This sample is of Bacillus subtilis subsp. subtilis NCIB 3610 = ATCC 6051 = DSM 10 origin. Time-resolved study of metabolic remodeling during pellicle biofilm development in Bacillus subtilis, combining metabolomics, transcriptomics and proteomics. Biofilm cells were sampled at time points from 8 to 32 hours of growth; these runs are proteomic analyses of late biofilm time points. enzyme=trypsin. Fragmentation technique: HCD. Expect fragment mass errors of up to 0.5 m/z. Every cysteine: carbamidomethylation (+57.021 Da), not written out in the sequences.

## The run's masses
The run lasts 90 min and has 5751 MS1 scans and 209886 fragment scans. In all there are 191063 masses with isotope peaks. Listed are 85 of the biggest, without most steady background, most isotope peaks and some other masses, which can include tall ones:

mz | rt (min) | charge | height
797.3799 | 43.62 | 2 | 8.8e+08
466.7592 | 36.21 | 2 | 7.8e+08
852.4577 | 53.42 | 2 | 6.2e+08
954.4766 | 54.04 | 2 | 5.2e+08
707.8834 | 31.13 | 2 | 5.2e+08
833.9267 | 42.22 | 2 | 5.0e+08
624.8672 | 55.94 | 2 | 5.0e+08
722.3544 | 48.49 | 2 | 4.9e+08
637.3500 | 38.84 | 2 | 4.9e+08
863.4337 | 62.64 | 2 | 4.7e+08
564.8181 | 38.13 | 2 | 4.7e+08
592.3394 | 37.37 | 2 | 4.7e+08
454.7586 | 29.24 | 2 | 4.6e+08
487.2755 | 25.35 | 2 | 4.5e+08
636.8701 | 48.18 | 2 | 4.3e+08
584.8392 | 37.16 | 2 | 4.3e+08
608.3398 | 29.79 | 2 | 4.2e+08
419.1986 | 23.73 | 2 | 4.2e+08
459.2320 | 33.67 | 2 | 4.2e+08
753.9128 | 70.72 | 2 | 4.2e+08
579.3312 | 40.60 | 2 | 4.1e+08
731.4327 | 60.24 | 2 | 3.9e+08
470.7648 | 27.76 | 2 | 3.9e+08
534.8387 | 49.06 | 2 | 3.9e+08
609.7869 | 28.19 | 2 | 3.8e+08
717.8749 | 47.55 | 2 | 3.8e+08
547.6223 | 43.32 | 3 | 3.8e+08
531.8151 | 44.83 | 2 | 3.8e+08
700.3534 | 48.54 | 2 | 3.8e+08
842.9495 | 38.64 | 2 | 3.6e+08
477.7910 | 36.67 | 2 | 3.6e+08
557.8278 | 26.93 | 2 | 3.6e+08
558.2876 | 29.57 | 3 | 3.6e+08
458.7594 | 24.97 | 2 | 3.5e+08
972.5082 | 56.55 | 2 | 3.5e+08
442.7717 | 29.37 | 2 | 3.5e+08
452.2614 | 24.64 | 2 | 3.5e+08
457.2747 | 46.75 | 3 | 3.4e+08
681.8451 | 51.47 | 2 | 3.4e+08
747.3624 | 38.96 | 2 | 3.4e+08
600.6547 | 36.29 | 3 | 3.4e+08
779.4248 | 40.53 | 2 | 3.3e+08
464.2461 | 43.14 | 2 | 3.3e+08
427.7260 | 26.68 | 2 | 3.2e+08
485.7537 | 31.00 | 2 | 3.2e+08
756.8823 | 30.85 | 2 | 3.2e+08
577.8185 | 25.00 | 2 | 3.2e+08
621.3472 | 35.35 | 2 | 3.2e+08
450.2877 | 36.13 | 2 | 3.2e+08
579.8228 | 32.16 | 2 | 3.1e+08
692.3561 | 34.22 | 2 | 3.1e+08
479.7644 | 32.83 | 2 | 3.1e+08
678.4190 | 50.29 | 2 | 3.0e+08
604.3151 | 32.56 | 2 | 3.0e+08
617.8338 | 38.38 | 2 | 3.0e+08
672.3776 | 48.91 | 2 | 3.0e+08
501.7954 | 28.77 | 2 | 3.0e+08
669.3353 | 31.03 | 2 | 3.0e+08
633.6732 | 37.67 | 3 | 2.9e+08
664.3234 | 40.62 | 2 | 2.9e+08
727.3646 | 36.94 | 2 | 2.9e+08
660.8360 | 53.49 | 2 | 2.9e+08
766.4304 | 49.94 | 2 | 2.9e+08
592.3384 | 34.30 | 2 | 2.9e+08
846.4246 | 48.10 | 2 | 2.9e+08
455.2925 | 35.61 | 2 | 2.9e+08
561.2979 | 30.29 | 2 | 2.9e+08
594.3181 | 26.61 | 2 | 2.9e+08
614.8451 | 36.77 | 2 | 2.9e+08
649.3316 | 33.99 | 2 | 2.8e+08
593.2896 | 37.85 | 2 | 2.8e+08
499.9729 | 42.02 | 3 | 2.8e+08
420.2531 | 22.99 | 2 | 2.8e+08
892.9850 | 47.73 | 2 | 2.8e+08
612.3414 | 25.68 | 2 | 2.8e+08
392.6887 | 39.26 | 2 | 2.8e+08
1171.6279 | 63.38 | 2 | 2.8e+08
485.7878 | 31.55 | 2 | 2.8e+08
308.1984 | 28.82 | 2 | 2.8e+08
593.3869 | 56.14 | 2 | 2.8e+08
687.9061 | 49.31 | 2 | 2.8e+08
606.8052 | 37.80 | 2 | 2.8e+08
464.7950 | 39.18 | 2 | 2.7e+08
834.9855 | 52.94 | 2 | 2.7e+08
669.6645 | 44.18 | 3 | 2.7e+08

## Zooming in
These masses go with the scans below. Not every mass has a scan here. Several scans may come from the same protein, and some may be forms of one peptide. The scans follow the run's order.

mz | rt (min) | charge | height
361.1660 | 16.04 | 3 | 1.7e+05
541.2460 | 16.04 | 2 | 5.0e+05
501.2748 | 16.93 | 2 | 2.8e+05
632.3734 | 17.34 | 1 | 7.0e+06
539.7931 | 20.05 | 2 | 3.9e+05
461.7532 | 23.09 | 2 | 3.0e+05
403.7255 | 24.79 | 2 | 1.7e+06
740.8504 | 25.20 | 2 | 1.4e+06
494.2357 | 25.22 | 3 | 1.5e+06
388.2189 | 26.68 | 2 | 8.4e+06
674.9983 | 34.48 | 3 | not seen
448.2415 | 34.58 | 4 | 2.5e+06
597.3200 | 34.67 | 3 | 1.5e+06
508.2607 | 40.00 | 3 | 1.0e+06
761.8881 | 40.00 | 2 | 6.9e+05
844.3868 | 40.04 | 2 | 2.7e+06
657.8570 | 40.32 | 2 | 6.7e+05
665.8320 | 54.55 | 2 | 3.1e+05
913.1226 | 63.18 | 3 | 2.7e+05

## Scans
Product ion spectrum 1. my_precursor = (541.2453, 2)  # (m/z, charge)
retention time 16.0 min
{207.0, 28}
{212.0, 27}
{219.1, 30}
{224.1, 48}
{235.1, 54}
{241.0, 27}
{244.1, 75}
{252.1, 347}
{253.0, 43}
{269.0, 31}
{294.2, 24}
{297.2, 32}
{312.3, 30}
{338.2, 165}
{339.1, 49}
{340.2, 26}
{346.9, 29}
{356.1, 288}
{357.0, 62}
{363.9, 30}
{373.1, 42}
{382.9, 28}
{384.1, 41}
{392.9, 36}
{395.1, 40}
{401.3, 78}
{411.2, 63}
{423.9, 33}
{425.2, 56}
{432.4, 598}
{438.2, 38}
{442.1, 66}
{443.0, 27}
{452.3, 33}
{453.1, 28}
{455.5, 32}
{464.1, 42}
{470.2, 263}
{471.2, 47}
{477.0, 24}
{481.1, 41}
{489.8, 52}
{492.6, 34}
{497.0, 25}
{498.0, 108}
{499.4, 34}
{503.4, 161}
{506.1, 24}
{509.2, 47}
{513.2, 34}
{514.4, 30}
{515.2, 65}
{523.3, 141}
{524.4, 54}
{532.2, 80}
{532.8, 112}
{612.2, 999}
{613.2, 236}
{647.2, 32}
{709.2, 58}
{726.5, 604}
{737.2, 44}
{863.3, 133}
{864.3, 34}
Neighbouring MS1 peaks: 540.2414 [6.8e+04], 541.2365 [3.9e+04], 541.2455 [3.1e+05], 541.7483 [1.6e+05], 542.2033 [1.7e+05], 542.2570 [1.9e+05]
Top hit: SMHNPNPER
ID confidence: near certain, 99%
Source protein: Cyclic-di-AMP phosphodiesterase PgpH (pgpH, P46344)
Fragment matches:
- y4, 515.2
- y5, 612.2
- y6, 726.5
- y7, 863.3
- y7²⁺, 432.4
- b2, 219.1
- b3, 356.1
- b4, 470.2
- y3-NH3, 384.1
- y6-NH3, 709.2
- b3-H2O, 338.2
- y8²⁺ or y4-NH3, 498.0
- parent-H2O²⁺, 532.2
- b3 iso1, 357.0
- b4 iso1, 471.2
- y5 iso1, 613.2
- y7 iso1, 864.3

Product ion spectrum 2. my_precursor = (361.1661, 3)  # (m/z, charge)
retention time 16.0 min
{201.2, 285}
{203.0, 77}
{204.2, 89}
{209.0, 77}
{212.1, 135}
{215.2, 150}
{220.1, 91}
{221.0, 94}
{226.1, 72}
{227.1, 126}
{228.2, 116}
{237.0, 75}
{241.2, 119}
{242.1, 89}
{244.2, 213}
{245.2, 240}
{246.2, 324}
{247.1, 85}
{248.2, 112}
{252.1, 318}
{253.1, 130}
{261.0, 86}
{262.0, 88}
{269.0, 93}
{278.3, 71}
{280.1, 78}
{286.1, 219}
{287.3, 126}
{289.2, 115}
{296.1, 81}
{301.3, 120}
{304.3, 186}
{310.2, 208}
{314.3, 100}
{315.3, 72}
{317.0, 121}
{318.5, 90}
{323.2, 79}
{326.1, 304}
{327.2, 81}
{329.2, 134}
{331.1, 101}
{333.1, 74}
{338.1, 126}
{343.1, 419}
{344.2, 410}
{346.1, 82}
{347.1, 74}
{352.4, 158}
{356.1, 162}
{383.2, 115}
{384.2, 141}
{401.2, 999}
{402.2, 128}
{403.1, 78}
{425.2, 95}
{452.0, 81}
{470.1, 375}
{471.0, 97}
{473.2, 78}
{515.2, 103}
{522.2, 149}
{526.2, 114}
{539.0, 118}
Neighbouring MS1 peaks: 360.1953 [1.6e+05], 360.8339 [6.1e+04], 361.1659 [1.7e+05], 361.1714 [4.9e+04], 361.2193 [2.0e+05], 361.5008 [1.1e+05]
Same neutral mass as scan 1, at another charge and at about the same time. The peaks in common include that scan's b3, b4 and y4.
Top hit: SMHNPNPER
ID confidence: near certain, 98%
Source protein: Cyclic-di-AMP phosphodiesterase PgpH (pgpH, P46344)
Fragment matches:
- y2, 304.3
- y3, 401.2
- y4, 515.2
- b3, 356.1
- b4, 470.1
- y3 iso1, 402.2
- b4 iso1, 471.0

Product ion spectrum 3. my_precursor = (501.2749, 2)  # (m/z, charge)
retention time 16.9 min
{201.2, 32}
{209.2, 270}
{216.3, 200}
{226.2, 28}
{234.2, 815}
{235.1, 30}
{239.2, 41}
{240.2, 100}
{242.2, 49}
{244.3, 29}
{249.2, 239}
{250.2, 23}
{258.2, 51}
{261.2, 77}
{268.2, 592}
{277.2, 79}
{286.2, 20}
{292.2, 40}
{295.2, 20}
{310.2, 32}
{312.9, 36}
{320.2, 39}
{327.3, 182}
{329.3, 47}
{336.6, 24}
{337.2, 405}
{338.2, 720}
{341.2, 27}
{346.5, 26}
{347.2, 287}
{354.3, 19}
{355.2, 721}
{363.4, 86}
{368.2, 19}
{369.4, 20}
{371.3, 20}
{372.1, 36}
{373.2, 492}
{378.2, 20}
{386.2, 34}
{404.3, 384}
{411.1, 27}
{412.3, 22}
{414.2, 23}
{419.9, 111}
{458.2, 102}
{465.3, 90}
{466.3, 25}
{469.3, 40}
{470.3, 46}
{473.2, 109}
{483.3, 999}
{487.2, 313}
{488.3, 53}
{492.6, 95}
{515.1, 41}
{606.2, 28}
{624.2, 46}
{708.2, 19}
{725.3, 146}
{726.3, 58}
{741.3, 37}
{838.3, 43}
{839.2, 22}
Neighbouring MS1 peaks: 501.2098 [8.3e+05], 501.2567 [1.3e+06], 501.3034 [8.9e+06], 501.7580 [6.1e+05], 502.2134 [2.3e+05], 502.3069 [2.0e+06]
Top hit: no peptide assigned

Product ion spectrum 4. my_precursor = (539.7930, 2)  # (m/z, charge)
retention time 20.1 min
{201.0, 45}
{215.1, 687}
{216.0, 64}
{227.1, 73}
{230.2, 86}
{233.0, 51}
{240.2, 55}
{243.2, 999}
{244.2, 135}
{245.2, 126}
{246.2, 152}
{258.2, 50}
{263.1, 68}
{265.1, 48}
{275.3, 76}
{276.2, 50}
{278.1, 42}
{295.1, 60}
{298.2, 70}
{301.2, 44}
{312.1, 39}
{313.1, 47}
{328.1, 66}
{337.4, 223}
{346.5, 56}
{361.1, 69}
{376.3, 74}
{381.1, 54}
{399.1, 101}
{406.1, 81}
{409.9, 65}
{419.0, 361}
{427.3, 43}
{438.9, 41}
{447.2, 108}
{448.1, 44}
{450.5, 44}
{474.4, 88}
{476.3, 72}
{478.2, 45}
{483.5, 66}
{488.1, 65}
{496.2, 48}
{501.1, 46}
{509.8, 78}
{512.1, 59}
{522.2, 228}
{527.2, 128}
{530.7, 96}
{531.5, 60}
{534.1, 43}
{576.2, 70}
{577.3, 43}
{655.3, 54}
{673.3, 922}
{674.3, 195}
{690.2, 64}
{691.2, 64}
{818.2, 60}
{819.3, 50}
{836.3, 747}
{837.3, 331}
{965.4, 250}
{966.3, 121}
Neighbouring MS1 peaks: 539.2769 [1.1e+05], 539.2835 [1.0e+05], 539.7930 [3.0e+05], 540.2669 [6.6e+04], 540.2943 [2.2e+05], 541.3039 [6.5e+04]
Top hit: IEYPEATKK
ID confidence: near certain, 99%
Source protein: Cyclic-di-AMP phosphodiesterase PgpH (pgpH, P46344)
Fragment matches:
- y2, 275.3
- y3, 376.3
- y4, 447.2
- y5, 576.2
- y6, 673.3
- y6²⁺, 337.4
- y7, 836.3
- y7²⁺, 419.0
- y8, 965.4
- b2, 243.2
- b3, 406.1
- y2-NH3, 258.2
- y6-H2O, 655.3
- y8-H2O²⁺, 474.4
- a2, 215.1
- parent-H2O²⁺, 530.7
- y4 iso1, 448.1
- y6 iso1, 674.3
- y7 iso1, 837.3
- y8 iso1, 966.3

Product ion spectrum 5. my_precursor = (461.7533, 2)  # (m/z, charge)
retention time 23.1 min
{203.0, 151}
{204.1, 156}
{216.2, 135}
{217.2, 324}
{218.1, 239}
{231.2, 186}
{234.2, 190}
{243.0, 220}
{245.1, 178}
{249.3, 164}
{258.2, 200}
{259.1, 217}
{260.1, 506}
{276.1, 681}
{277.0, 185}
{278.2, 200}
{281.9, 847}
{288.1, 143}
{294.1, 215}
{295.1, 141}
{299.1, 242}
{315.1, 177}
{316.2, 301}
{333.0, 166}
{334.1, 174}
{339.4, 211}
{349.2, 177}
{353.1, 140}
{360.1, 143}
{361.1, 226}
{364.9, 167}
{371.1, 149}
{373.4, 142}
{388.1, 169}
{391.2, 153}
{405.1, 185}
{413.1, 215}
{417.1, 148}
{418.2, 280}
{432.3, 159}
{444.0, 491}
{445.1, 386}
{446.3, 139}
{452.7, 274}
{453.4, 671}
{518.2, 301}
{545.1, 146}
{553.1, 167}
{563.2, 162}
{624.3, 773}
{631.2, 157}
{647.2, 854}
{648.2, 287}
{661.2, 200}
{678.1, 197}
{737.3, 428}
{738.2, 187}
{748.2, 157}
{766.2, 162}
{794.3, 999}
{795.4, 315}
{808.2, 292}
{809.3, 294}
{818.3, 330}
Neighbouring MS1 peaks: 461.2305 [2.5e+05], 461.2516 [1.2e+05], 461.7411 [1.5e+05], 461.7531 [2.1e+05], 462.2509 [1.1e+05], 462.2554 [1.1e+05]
Top hit: KFEIETR
ID confidence: near certain, 98%
Source protein: K(+)/H(+) antiporter subunit KhtT (khtT, O07535)
Fragment matches:
- y4, 518.2
- y5, 647.2
- y6, 794.3
- b3-NH3, 388.1
- b2-NH3 or y2-NH3, 259.1
- y4²⁺ or b4²⁺, 260.1
- b2 or y2, 276.1
- y3 or b3, 405.1
- parent-H2O²⁺, 452.7
- y5 iso1, 648.2
- y6 iso1, 795.4

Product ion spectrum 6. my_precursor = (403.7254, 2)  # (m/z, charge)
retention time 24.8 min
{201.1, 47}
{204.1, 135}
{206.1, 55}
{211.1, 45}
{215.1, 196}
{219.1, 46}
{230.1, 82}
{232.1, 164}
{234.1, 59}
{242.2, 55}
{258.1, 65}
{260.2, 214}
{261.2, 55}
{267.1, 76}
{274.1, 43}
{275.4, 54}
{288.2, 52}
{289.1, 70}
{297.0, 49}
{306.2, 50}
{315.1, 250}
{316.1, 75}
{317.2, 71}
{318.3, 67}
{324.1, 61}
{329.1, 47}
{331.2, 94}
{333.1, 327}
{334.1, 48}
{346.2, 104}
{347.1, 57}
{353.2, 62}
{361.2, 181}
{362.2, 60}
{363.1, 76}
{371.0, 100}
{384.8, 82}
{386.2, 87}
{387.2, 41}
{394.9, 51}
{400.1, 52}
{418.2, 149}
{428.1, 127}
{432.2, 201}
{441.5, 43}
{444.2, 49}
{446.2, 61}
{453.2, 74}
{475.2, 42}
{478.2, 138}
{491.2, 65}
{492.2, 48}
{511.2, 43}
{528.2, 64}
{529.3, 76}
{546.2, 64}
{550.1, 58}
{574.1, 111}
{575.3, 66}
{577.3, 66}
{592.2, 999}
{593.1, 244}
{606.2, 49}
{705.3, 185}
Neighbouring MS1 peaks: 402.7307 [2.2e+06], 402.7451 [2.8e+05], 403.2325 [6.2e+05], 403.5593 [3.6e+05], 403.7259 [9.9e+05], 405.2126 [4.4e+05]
Top hit: TLCATLK
ID confidence: near certain, 98%
Source protein: Cyclic-di-AMP phosphodiesterase PgpH (pgpH, P46344)
Fragment matches:
- y2, 260.2
- y3, 361.2
- y4, 432.2
- y5, 592.2
- y6, 705.3
- b2, 215.1
- b4, 446.2
- b4-H2O, 428.1
- b5-H2O, 529.3
- y3 iso1, 362.2
- y5 iso1, 593.1

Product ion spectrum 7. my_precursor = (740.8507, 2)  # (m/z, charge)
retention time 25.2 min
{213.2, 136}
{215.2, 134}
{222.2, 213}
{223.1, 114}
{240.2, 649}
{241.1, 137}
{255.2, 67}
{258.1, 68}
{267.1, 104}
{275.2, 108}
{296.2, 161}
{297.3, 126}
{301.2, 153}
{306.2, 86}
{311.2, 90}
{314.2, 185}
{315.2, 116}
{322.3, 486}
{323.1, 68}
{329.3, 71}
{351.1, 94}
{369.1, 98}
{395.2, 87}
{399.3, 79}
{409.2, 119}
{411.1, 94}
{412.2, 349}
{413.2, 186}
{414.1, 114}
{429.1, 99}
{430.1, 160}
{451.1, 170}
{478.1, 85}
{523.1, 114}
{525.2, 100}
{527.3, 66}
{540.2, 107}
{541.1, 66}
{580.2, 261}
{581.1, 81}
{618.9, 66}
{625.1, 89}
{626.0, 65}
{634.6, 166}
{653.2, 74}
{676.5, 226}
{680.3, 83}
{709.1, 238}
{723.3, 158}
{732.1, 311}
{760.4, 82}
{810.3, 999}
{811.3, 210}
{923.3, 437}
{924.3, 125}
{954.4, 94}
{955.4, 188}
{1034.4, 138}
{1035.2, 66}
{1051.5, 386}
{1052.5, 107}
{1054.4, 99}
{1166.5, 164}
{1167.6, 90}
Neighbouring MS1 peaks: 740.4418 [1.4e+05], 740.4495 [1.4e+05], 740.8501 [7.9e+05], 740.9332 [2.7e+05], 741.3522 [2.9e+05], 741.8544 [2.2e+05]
Top hit: EKGDQITEEEFR
ID confidence: near certain, 99%
Source protein: Cyclic-di-AMP phosphodiesterase PgpH (pgpH, P46344)
Fragment matches:
- y2, 322.3
- y3, 451.1
- y4, 580.2
- y5, 709.1
- y6, 810.3
- y7, 923.3
- y8, 1051.5
- y9, 1166.5
- y11²⁺, 676.5
- b2, 258.1
- b4, 430.1
- y8-NH3, 1034.4
- b2-H2O, 240.2
- b4-H2O, 412.2
- b5-H2O, 540.2
- b6-H2O, 653.2
- parent-H2O²⁺, 732.1
- y4 iso1, 581.1
- y6 iso1, 811.3
- y7 iso1, 924.3
- y8-NH3 iso1, 1035.2
- y8 iso1, 1052.5
- y9 iso1, 1167.6

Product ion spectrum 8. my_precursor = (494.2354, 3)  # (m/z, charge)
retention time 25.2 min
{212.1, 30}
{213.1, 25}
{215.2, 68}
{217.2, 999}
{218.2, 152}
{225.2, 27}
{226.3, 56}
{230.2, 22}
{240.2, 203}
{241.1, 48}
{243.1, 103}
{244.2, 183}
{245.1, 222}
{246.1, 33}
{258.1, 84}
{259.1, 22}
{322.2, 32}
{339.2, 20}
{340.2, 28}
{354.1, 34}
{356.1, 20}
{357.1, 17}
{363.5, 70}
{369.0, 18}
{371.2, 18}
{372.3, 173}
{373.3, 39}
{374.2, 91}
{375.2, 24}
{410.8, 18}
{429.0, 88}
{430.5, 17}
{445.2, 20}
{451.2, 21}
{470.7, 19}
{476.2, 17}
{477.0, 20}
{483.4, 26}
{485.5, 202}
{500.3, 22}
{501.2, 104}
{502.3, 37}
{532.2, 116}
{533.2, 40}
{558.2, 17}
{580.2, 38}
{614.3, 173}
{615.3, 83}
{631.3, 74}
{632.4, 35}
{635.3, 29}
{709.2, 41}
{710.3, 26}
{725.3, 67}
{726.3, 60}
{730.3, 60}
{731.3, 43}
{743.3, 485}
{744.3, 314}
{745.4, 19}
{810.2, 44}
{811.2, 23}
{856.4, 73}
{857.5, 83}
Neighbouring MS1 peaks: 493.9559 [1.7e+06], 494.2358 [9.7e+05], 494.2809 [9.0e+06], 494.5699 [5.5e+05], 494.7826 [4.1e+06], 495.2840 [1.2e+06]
Same neutral mass as scan 7, in a different charge state and at about the same time. Shared peaks include scan 7's b2, y2, y5 and y6.
Top hit: EKGDQITEEEFR
ID confidence: near certain, 99%
Source protein: Cyclic-di-AMP phosphodiesterase PgpH (pgpH, P46344)
Fragment matches:
- y2, 322.2
- y5, 709.2
- y6, 810.2
- b2, 258.1
- b2-H2O, 240.2
- a2, 230.2
- y6 iso1, 811.2

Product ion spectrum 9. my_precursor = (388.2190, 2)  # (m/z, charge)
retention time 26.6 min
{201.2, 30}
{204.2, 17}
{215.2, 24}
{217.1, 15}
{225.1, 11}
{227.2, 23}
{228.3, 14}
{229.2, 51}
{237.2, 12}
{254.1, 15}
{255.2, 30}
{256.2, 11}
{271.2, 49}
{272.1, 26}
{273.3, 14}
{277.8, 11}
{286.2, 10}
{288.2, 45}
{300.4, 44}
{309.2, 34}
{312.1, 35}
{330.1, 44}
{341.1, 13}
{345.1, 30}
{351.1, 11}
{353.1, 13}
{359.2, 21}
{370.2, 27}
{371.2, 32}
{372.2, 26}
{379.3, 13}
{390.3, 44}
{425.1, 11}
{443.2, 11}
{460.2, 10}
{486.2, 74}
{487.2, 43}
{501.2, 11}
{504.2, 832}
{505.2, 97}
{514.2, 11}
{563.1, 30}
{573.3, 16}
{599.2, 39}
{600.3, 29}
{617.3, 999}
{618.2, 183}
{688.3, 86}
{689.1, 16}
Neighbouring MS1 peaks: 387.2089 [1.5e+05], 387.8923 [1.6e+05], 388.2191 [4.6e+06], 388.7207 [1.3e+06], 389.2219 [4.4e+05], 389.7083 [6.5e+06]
Top hit: unidentified

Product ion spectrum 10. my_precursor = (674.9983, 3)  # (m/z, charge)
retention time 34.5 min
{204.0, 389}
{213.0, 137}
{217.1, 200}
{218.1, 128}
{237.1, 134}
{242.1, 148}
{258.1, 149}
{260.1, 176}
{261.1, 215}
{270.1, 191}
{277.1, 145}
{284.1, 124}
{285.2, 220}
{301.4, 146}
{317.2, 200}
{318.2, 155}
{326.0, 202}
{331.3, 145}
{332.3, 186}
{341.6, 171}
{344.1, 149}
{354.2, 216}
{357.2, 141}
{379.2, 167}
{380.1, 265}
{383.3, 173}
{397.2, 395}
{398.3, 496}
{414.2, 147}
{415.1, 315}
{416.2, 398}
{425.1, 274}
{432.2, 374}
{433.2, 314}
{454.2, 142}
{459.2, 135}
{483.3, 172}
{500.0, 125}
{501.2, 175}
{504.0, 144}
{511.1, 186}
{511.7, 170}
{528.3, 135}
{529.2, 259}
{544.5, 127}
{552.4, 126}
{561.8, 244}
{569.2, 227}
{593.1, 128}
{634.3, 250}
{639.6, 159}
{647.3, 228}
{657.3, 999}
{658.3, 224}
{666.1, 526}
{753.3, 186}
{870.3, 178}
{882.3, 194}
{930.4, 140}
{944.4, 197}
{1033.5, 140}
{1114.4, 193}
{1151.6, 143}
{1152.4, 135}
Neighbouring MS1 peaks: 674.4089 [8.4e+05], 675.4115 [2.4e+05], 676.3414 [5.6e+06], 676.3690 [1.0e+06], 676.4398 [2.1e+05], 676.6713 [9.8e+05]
Top hit: ESHALYHATMEALHGVTR
ID confidence: near certain, 99%
Source protein: Hut operon positive regulatory protein (hutP, P10943)
Fragment matches:
- y4, 432.2
- y5, 569.2
- y5²⁺, 285.2
- y7, 753.3
- y8, 882.3
- y10, 1114.4
- b2, 217.1
- b3, 354.2
- b4, 425.1
- b4²⁺, 213.0
- y2-H2O, 258.1
- y3-H2O, 357.2
- y4-H2O, 414.2
- y4-NH3, 415.1
- a3, 326.0
- a4, 397.2

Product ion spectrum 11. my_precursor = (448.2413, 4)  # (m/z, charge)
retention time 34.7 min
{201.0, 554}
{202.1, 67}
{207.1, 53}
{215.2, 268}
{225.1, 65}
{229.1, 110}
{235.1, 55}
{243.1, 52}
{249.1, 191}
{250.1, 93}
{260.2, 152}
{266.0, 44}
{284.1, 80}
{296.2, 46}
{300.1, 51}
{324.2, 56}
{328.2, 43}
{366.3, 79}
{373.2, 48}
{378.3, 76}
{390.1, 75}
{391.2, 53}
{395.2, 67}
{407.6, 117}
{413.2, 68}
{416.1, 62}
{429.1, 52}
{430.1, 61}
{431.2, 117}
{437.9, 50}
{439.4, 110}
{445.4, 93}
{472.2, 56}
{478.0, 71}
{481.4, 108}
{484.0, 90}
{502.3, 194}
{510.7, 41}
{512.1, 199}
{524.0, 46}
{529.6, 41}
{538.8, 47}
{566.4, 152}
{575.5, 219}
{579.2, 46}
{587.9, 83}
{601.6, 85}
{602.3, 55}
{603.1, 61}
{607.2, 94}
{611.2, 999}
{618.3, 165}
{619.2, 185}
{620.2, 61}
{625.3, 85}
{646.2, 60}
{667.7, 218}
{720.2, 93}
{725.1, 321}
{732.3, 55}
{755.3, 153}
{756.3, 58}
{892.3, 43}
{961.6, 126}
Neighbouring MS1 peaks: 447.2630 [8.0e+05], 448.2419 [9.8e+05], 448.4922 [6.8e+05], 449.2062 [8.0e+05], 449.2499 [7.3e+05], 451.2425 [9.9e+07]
Top hit: ELVDIAEQHHGTSLLK
ID confidence: near certain, 99%
Source protein: Cyclic-di-AMP phosphodiesterase PgpH (pgpH, P46344)
Fragment matches:
- y2, 260.2
- y3, 373.2
- y6, 618.3
- y7, 755.3
- y10²⁺, 575.5
- y11²⁺, 611.2
- y11³⁺, 407.6
- y12²⁺, 667.7
- y12³⁺, 445.4
- y13²⁺, 725.1
- b4²⁺, 229.1
- y10-H2O²⁺, 566.4
- b2-H2O, 225.1
- b3-H2O, 324.2
- a2, 215.2
- y7 iso1, 756.3

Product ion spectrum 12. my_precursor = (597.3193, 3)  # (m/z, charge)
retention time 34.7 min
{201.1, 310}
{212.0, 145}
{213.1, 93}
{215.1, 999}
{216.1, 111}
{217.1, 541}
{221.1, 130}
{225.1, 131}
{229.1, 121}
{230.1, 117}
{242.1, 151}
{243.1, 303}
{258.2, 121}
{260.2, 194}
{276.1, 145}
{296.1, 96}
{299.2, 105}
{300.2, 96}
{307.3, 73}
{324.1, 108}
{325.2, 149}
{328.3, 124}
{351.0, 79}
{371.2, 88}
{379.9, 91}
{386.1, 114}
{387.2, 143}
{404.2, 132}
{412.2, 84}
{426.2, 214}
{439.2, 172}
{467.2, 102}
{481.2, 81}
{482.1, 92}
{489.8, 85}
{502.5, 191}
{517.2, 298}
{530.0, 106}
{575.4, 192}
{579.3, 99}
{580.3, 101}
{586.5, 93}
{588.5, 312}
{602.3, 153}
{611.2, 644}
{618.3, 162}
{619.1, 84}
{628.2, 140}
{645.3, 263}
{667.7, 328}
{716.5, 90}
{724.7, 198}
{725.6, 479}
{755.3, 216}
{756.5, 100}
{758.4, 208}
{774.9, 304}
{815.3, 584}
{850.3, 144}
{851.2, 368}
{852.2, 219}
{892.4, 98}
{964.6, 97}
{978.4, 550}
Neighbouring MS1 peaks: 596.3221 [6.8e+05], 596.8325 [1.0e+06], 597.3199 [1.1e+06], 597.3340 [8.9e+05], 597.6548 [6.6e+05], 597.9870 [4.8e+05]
Same neutral mass as scan 11, in a different charge state and at about the same time. The peaks in common include that scan's y2, y6, y7, y10²⁺, y11²⁺, y12²⁺ and y13²⁺.
Top hit: ELVDIAEQHHGTSLLK
ID confidence: near certain, 99%
Source protein: Cyclic-di-AMP phosphodiesterase PgpH (pgpH, P46344)
Fragment matches:
- y2, 260.2
- y6, 618.3
- y7, 755.3
- y8, 892.4
- y10²⁺, 575.4
- y11²⁺, 611.2
- y12²⁺, 667.7
- y13²⁺, 724.7
- y14²⁺, 774.9
- b2, 243.1
- y2-H2O, 242.1
- b2-H2O, 225.1
- b3-H2O, 324.1
- a2, 215.1
- y6 iso1, 619.1
- y7 iso1, 756.5

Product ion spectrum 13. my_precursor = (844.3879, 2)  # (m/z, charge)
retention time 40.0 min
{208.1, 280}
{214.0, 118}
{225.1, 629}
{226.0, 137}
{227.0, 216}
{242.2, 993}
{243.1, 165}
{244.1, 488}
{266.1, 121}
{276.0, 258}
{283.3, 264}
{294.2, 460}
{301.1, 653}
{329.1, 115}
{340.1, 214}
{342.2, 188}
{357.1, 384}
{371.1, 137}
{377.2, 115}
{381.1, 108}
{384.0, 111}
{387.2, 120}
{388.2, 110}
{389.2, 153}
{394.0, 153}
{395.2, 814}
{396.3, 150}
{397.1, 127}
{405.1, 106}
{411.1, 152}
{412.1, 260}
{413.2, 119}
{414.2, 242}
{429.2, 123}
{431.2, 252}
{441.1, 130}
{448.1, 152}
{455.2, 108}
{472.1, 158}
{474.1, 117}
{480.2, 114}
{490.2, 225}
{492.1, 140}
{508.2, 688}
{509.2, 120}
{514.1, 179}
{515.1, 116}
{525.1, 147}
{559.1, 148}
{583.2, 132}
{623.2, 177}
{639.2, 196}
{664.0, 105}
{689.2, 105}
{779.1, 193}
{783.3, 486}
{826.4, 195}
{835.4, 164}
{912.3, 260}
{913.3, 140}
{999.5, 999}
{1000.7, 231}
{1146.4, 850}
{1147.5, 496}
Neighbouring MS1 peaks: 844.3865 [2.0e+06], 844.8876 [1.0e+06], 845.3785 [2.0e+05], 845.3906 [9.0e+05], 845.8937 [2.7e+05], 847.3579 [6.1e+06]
Top hit: LQDGQFSECDLTFK
ID confidence: near certain, 99%
Source protein: Cyclic-di-AMP phosphodiesterase PgpH (pgpH, P46344)
Fragment matches:
- y2, 294.2
- y3, 395.2
- y4, 508.2
- y5, 623.2
- y6, 783.3
- y7, 912.3
- y8, 999.5
- y9, 1146.4
- b2, 242.2
- b3, 357.1
- b4, 414.2
- b6, 689.2
- y3-H2O, 377.2
- y4-H2O, 490.2
- b2-NH3, 225.1
- b3-NH3, 340.1
- b5-NH3, 525.1
- a2, 214.0
- a3, 329.1
- parent-H2O²⁺, 835.4
- y4 iso1, 509.2
- y7 iso1, 913.3
- y9 iso1, 1147.5

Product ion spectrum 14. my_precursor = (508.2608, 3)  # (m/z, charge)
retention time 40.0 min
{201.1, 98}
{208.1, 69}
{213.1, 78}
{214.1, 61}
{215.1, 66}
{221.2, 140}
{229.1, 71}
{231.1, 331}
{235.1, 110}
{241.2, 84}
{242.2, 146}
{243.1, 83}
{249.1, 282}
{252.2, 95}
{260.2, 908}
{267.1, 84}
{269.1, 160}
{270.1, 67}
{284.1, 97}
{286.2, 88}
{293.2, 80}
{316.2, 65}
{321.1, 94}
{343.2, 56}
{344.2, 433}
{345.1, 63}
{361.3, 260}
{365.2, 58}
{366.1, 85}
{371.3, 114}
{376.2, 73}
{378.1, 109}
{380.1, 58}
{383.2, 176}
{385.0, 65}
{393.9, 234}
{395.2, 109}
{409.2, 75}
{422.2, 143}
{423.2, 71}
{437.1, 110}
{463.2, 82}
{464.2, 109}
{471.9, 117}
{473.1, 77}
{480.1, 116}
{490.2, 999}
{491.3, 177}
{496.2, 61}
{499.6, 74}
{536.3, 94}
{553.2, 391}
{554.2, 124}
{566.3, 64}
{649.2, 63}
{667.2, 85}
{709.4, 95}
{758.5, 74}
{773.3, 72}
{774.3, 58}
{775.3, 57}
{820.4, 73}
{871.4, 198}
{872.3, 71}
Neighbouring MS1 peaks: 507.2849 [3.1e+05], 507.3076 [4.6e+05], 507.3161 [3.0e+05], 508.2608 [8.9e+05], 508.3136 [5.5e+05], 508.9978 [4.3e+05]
Top hit: GLEHETFGVGINHI
ID confidence: near certain, 99%
Source protein: Hut operon positive regulatory protein (hutP, P10943)
Fragment matches:
- y2, 269.1
- y3, 383.2
- y4, 496.2
- y5, 553.2
- y7, 709.4
- b4, 437.1
- b5, 566.3
- b6, 667.2
- b8, 871.4
- y3-H2O, 365.2
- y3-NH3, 366.1
- y5-NH3, 536.3
- b6-H2O, 649.2
- y5 iso1, 554.2
- b8 iso1, 872.3

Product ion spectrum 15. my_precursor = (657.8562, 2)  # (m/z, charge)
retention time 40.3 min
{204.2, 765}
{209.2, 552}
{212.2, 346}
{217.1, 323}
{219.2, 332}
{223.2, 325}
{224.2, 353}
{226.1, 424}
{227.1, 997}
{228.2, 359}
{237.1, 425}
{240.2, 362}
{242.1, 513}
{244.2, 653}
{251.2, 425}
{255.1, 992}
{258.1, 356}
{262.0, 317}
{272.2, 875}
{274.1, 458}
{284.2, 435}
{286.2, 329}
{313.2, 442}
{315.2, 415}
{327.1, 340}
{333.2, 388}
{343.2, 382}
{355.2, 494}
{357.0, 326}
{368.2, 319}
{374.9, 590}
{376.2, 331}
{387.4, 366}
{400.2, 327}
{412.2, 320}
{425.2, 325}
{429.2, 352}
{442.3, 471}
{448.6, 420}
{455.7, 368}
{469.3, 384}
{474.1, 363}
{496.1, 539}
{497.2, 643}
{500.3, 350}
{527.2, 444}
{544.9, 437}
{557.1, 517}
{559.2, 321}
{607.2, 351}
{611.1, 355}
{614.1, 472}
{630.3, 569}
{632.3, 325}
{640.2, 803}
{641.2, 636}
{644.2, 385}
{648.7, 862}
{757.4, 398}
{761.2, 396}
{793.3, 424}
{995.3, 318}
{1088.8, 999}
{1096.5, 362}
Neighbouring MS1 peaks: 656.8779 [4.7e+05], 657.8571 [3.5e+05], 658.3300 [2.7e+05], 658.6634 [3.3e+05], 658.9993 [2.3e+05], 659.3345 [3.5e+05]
Top hit: unidentified

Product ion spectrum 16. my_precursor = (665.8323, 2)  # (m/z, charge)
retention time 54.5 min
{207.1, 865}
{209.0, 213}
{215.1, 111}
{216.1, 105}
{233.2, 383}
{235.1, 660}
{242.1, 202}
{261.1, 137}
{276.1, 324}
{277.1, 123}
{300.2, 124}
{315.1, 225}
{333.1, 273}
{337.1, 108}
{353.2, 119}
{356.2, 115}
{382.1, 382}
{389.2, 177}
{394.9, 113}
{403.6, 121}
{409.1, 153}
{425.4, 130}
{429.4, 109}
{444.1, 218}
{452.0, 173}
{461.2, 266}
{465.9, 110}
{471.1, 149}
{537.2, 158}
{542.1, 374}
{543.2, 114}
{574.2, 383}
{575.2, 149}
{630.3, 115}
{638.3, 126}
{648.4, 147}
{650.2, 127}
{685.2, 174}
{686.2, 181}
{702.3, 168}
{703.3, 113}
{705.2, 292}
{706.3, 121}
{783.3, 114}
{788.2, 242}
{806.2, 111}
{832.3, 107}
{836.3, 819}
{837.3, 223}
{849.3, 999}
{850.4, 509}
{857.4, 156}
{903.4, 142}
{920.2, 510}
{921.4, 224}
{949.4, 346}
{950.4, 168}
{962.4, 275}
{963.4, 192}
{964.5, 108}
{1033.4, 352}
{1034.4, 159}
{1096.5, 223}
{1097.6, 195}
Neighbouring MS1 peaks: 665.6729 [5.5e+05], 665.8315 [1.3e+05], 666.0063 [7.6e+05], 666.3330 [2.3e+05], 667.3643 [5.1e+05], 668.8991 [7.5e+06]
Top hit: SFFIGELQMMK
ID confidence: near certain, 99%
Source protein: Protein LiaF (liaF, O32199)
Fragment matches:
- y3, 409.1
- y4, 537.2
- y5, 650.2
- y7, 836.3
- y8, 949.4
- y9, 1096.5
- b2, 235.1
- b3, 382.1
- y2-NH3, 261.1
- a2, 207.1
- y7 iso1, 837.3
- y8 iso1, 950.4
- y9 iso1, 1097.6

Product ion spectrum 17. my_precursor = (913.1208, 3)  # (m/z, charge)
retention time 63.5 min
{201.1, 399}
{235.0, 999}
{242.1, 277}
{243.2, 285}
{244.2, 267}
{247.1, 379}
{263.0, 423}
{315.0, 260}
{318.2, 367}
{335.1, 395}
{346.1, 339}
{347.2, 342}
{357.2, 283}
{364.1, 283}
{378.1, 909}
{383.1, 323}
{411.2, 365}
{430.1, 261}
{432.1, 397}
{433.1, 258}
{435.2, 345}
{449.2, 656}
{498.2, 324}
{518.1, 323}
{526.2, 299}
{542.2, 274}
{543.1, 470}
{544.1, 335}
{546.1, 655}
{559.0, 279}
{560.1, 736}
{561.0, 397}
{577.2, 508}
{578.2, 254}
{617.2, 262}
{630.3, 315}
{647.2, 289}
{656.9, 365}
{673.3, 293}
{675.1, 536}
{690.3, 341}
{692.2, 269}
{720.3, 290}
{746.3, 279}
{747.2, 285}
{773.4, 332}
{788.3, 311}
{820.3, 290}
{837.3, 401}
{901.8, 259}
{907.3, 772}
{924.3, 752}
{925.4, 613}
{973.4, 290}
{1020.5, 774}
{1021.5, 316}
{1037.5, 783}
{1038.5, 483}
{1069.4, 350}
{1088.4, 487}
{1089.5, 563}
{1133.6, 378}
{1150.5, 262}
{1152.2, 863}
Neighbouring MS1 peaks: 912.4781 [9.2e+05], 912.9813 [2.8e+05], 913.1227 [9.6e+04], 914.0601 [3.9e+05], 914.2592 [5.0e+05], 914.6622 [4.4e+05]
Top hit: no peptide assigned

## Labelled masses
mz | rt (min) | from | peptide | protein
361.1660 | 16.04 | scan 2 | SMHNPNPER | pgpH
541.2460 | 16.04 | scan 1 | SMHNPNPER | pgpH
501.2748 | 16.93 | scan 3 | unknown | -
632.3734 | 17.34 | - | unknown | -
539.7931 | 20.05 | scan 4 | IEYPEATKK | pgpH
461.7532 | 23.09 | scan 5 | KFEIETR | khtT
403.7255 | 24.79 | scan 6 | TLCATLK | pgpH
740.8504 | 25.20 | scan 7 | EKGDQITEEEFR | pgpH
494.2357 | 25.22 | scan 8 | EKGDQITEEEFR | pgpH
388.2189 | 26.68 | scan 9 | unknown | -
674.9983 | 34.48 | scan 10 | ESHALYHATMEALHGVTR | hutP
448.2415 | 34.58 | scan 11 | ELVDIAEQHHGTSLLK | pgpH
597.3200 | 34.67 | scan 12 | ELVDIAEQHHGTSLLK | pgpH
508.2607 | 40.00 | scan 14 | GLEHETFGVGINHI | hutP
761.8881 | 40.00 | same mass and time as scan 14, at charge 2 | GLEHETFGVGINHI | hutP
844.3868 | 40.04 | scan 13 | LQDGQFSECDLTFK | pgpH
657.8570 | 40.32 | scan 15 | unknown | -
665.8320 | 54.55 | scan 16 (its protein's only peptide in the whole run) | SFFIGELQMMK | liaF (rests on one peptide)
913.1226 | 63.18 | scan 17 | unknown | -

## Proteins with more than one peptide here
- Scans 1, 2, 4, 6, 7, 8, 11, 12 and 13: 6 peptides of Cyclic-di-AMP phosphodiesterase PgpH (pgpH, P46344). These scans cover residues 586-601, 609-620, 646-654, 667-680, 688-694 and 701-709 of its 711 residues.
- Scans 10 and 14: 2 peptides of Hut operon positive regulatory protein (hutP, P10943). These scans cover residues 71-88 and 135-148 of its 148 residues.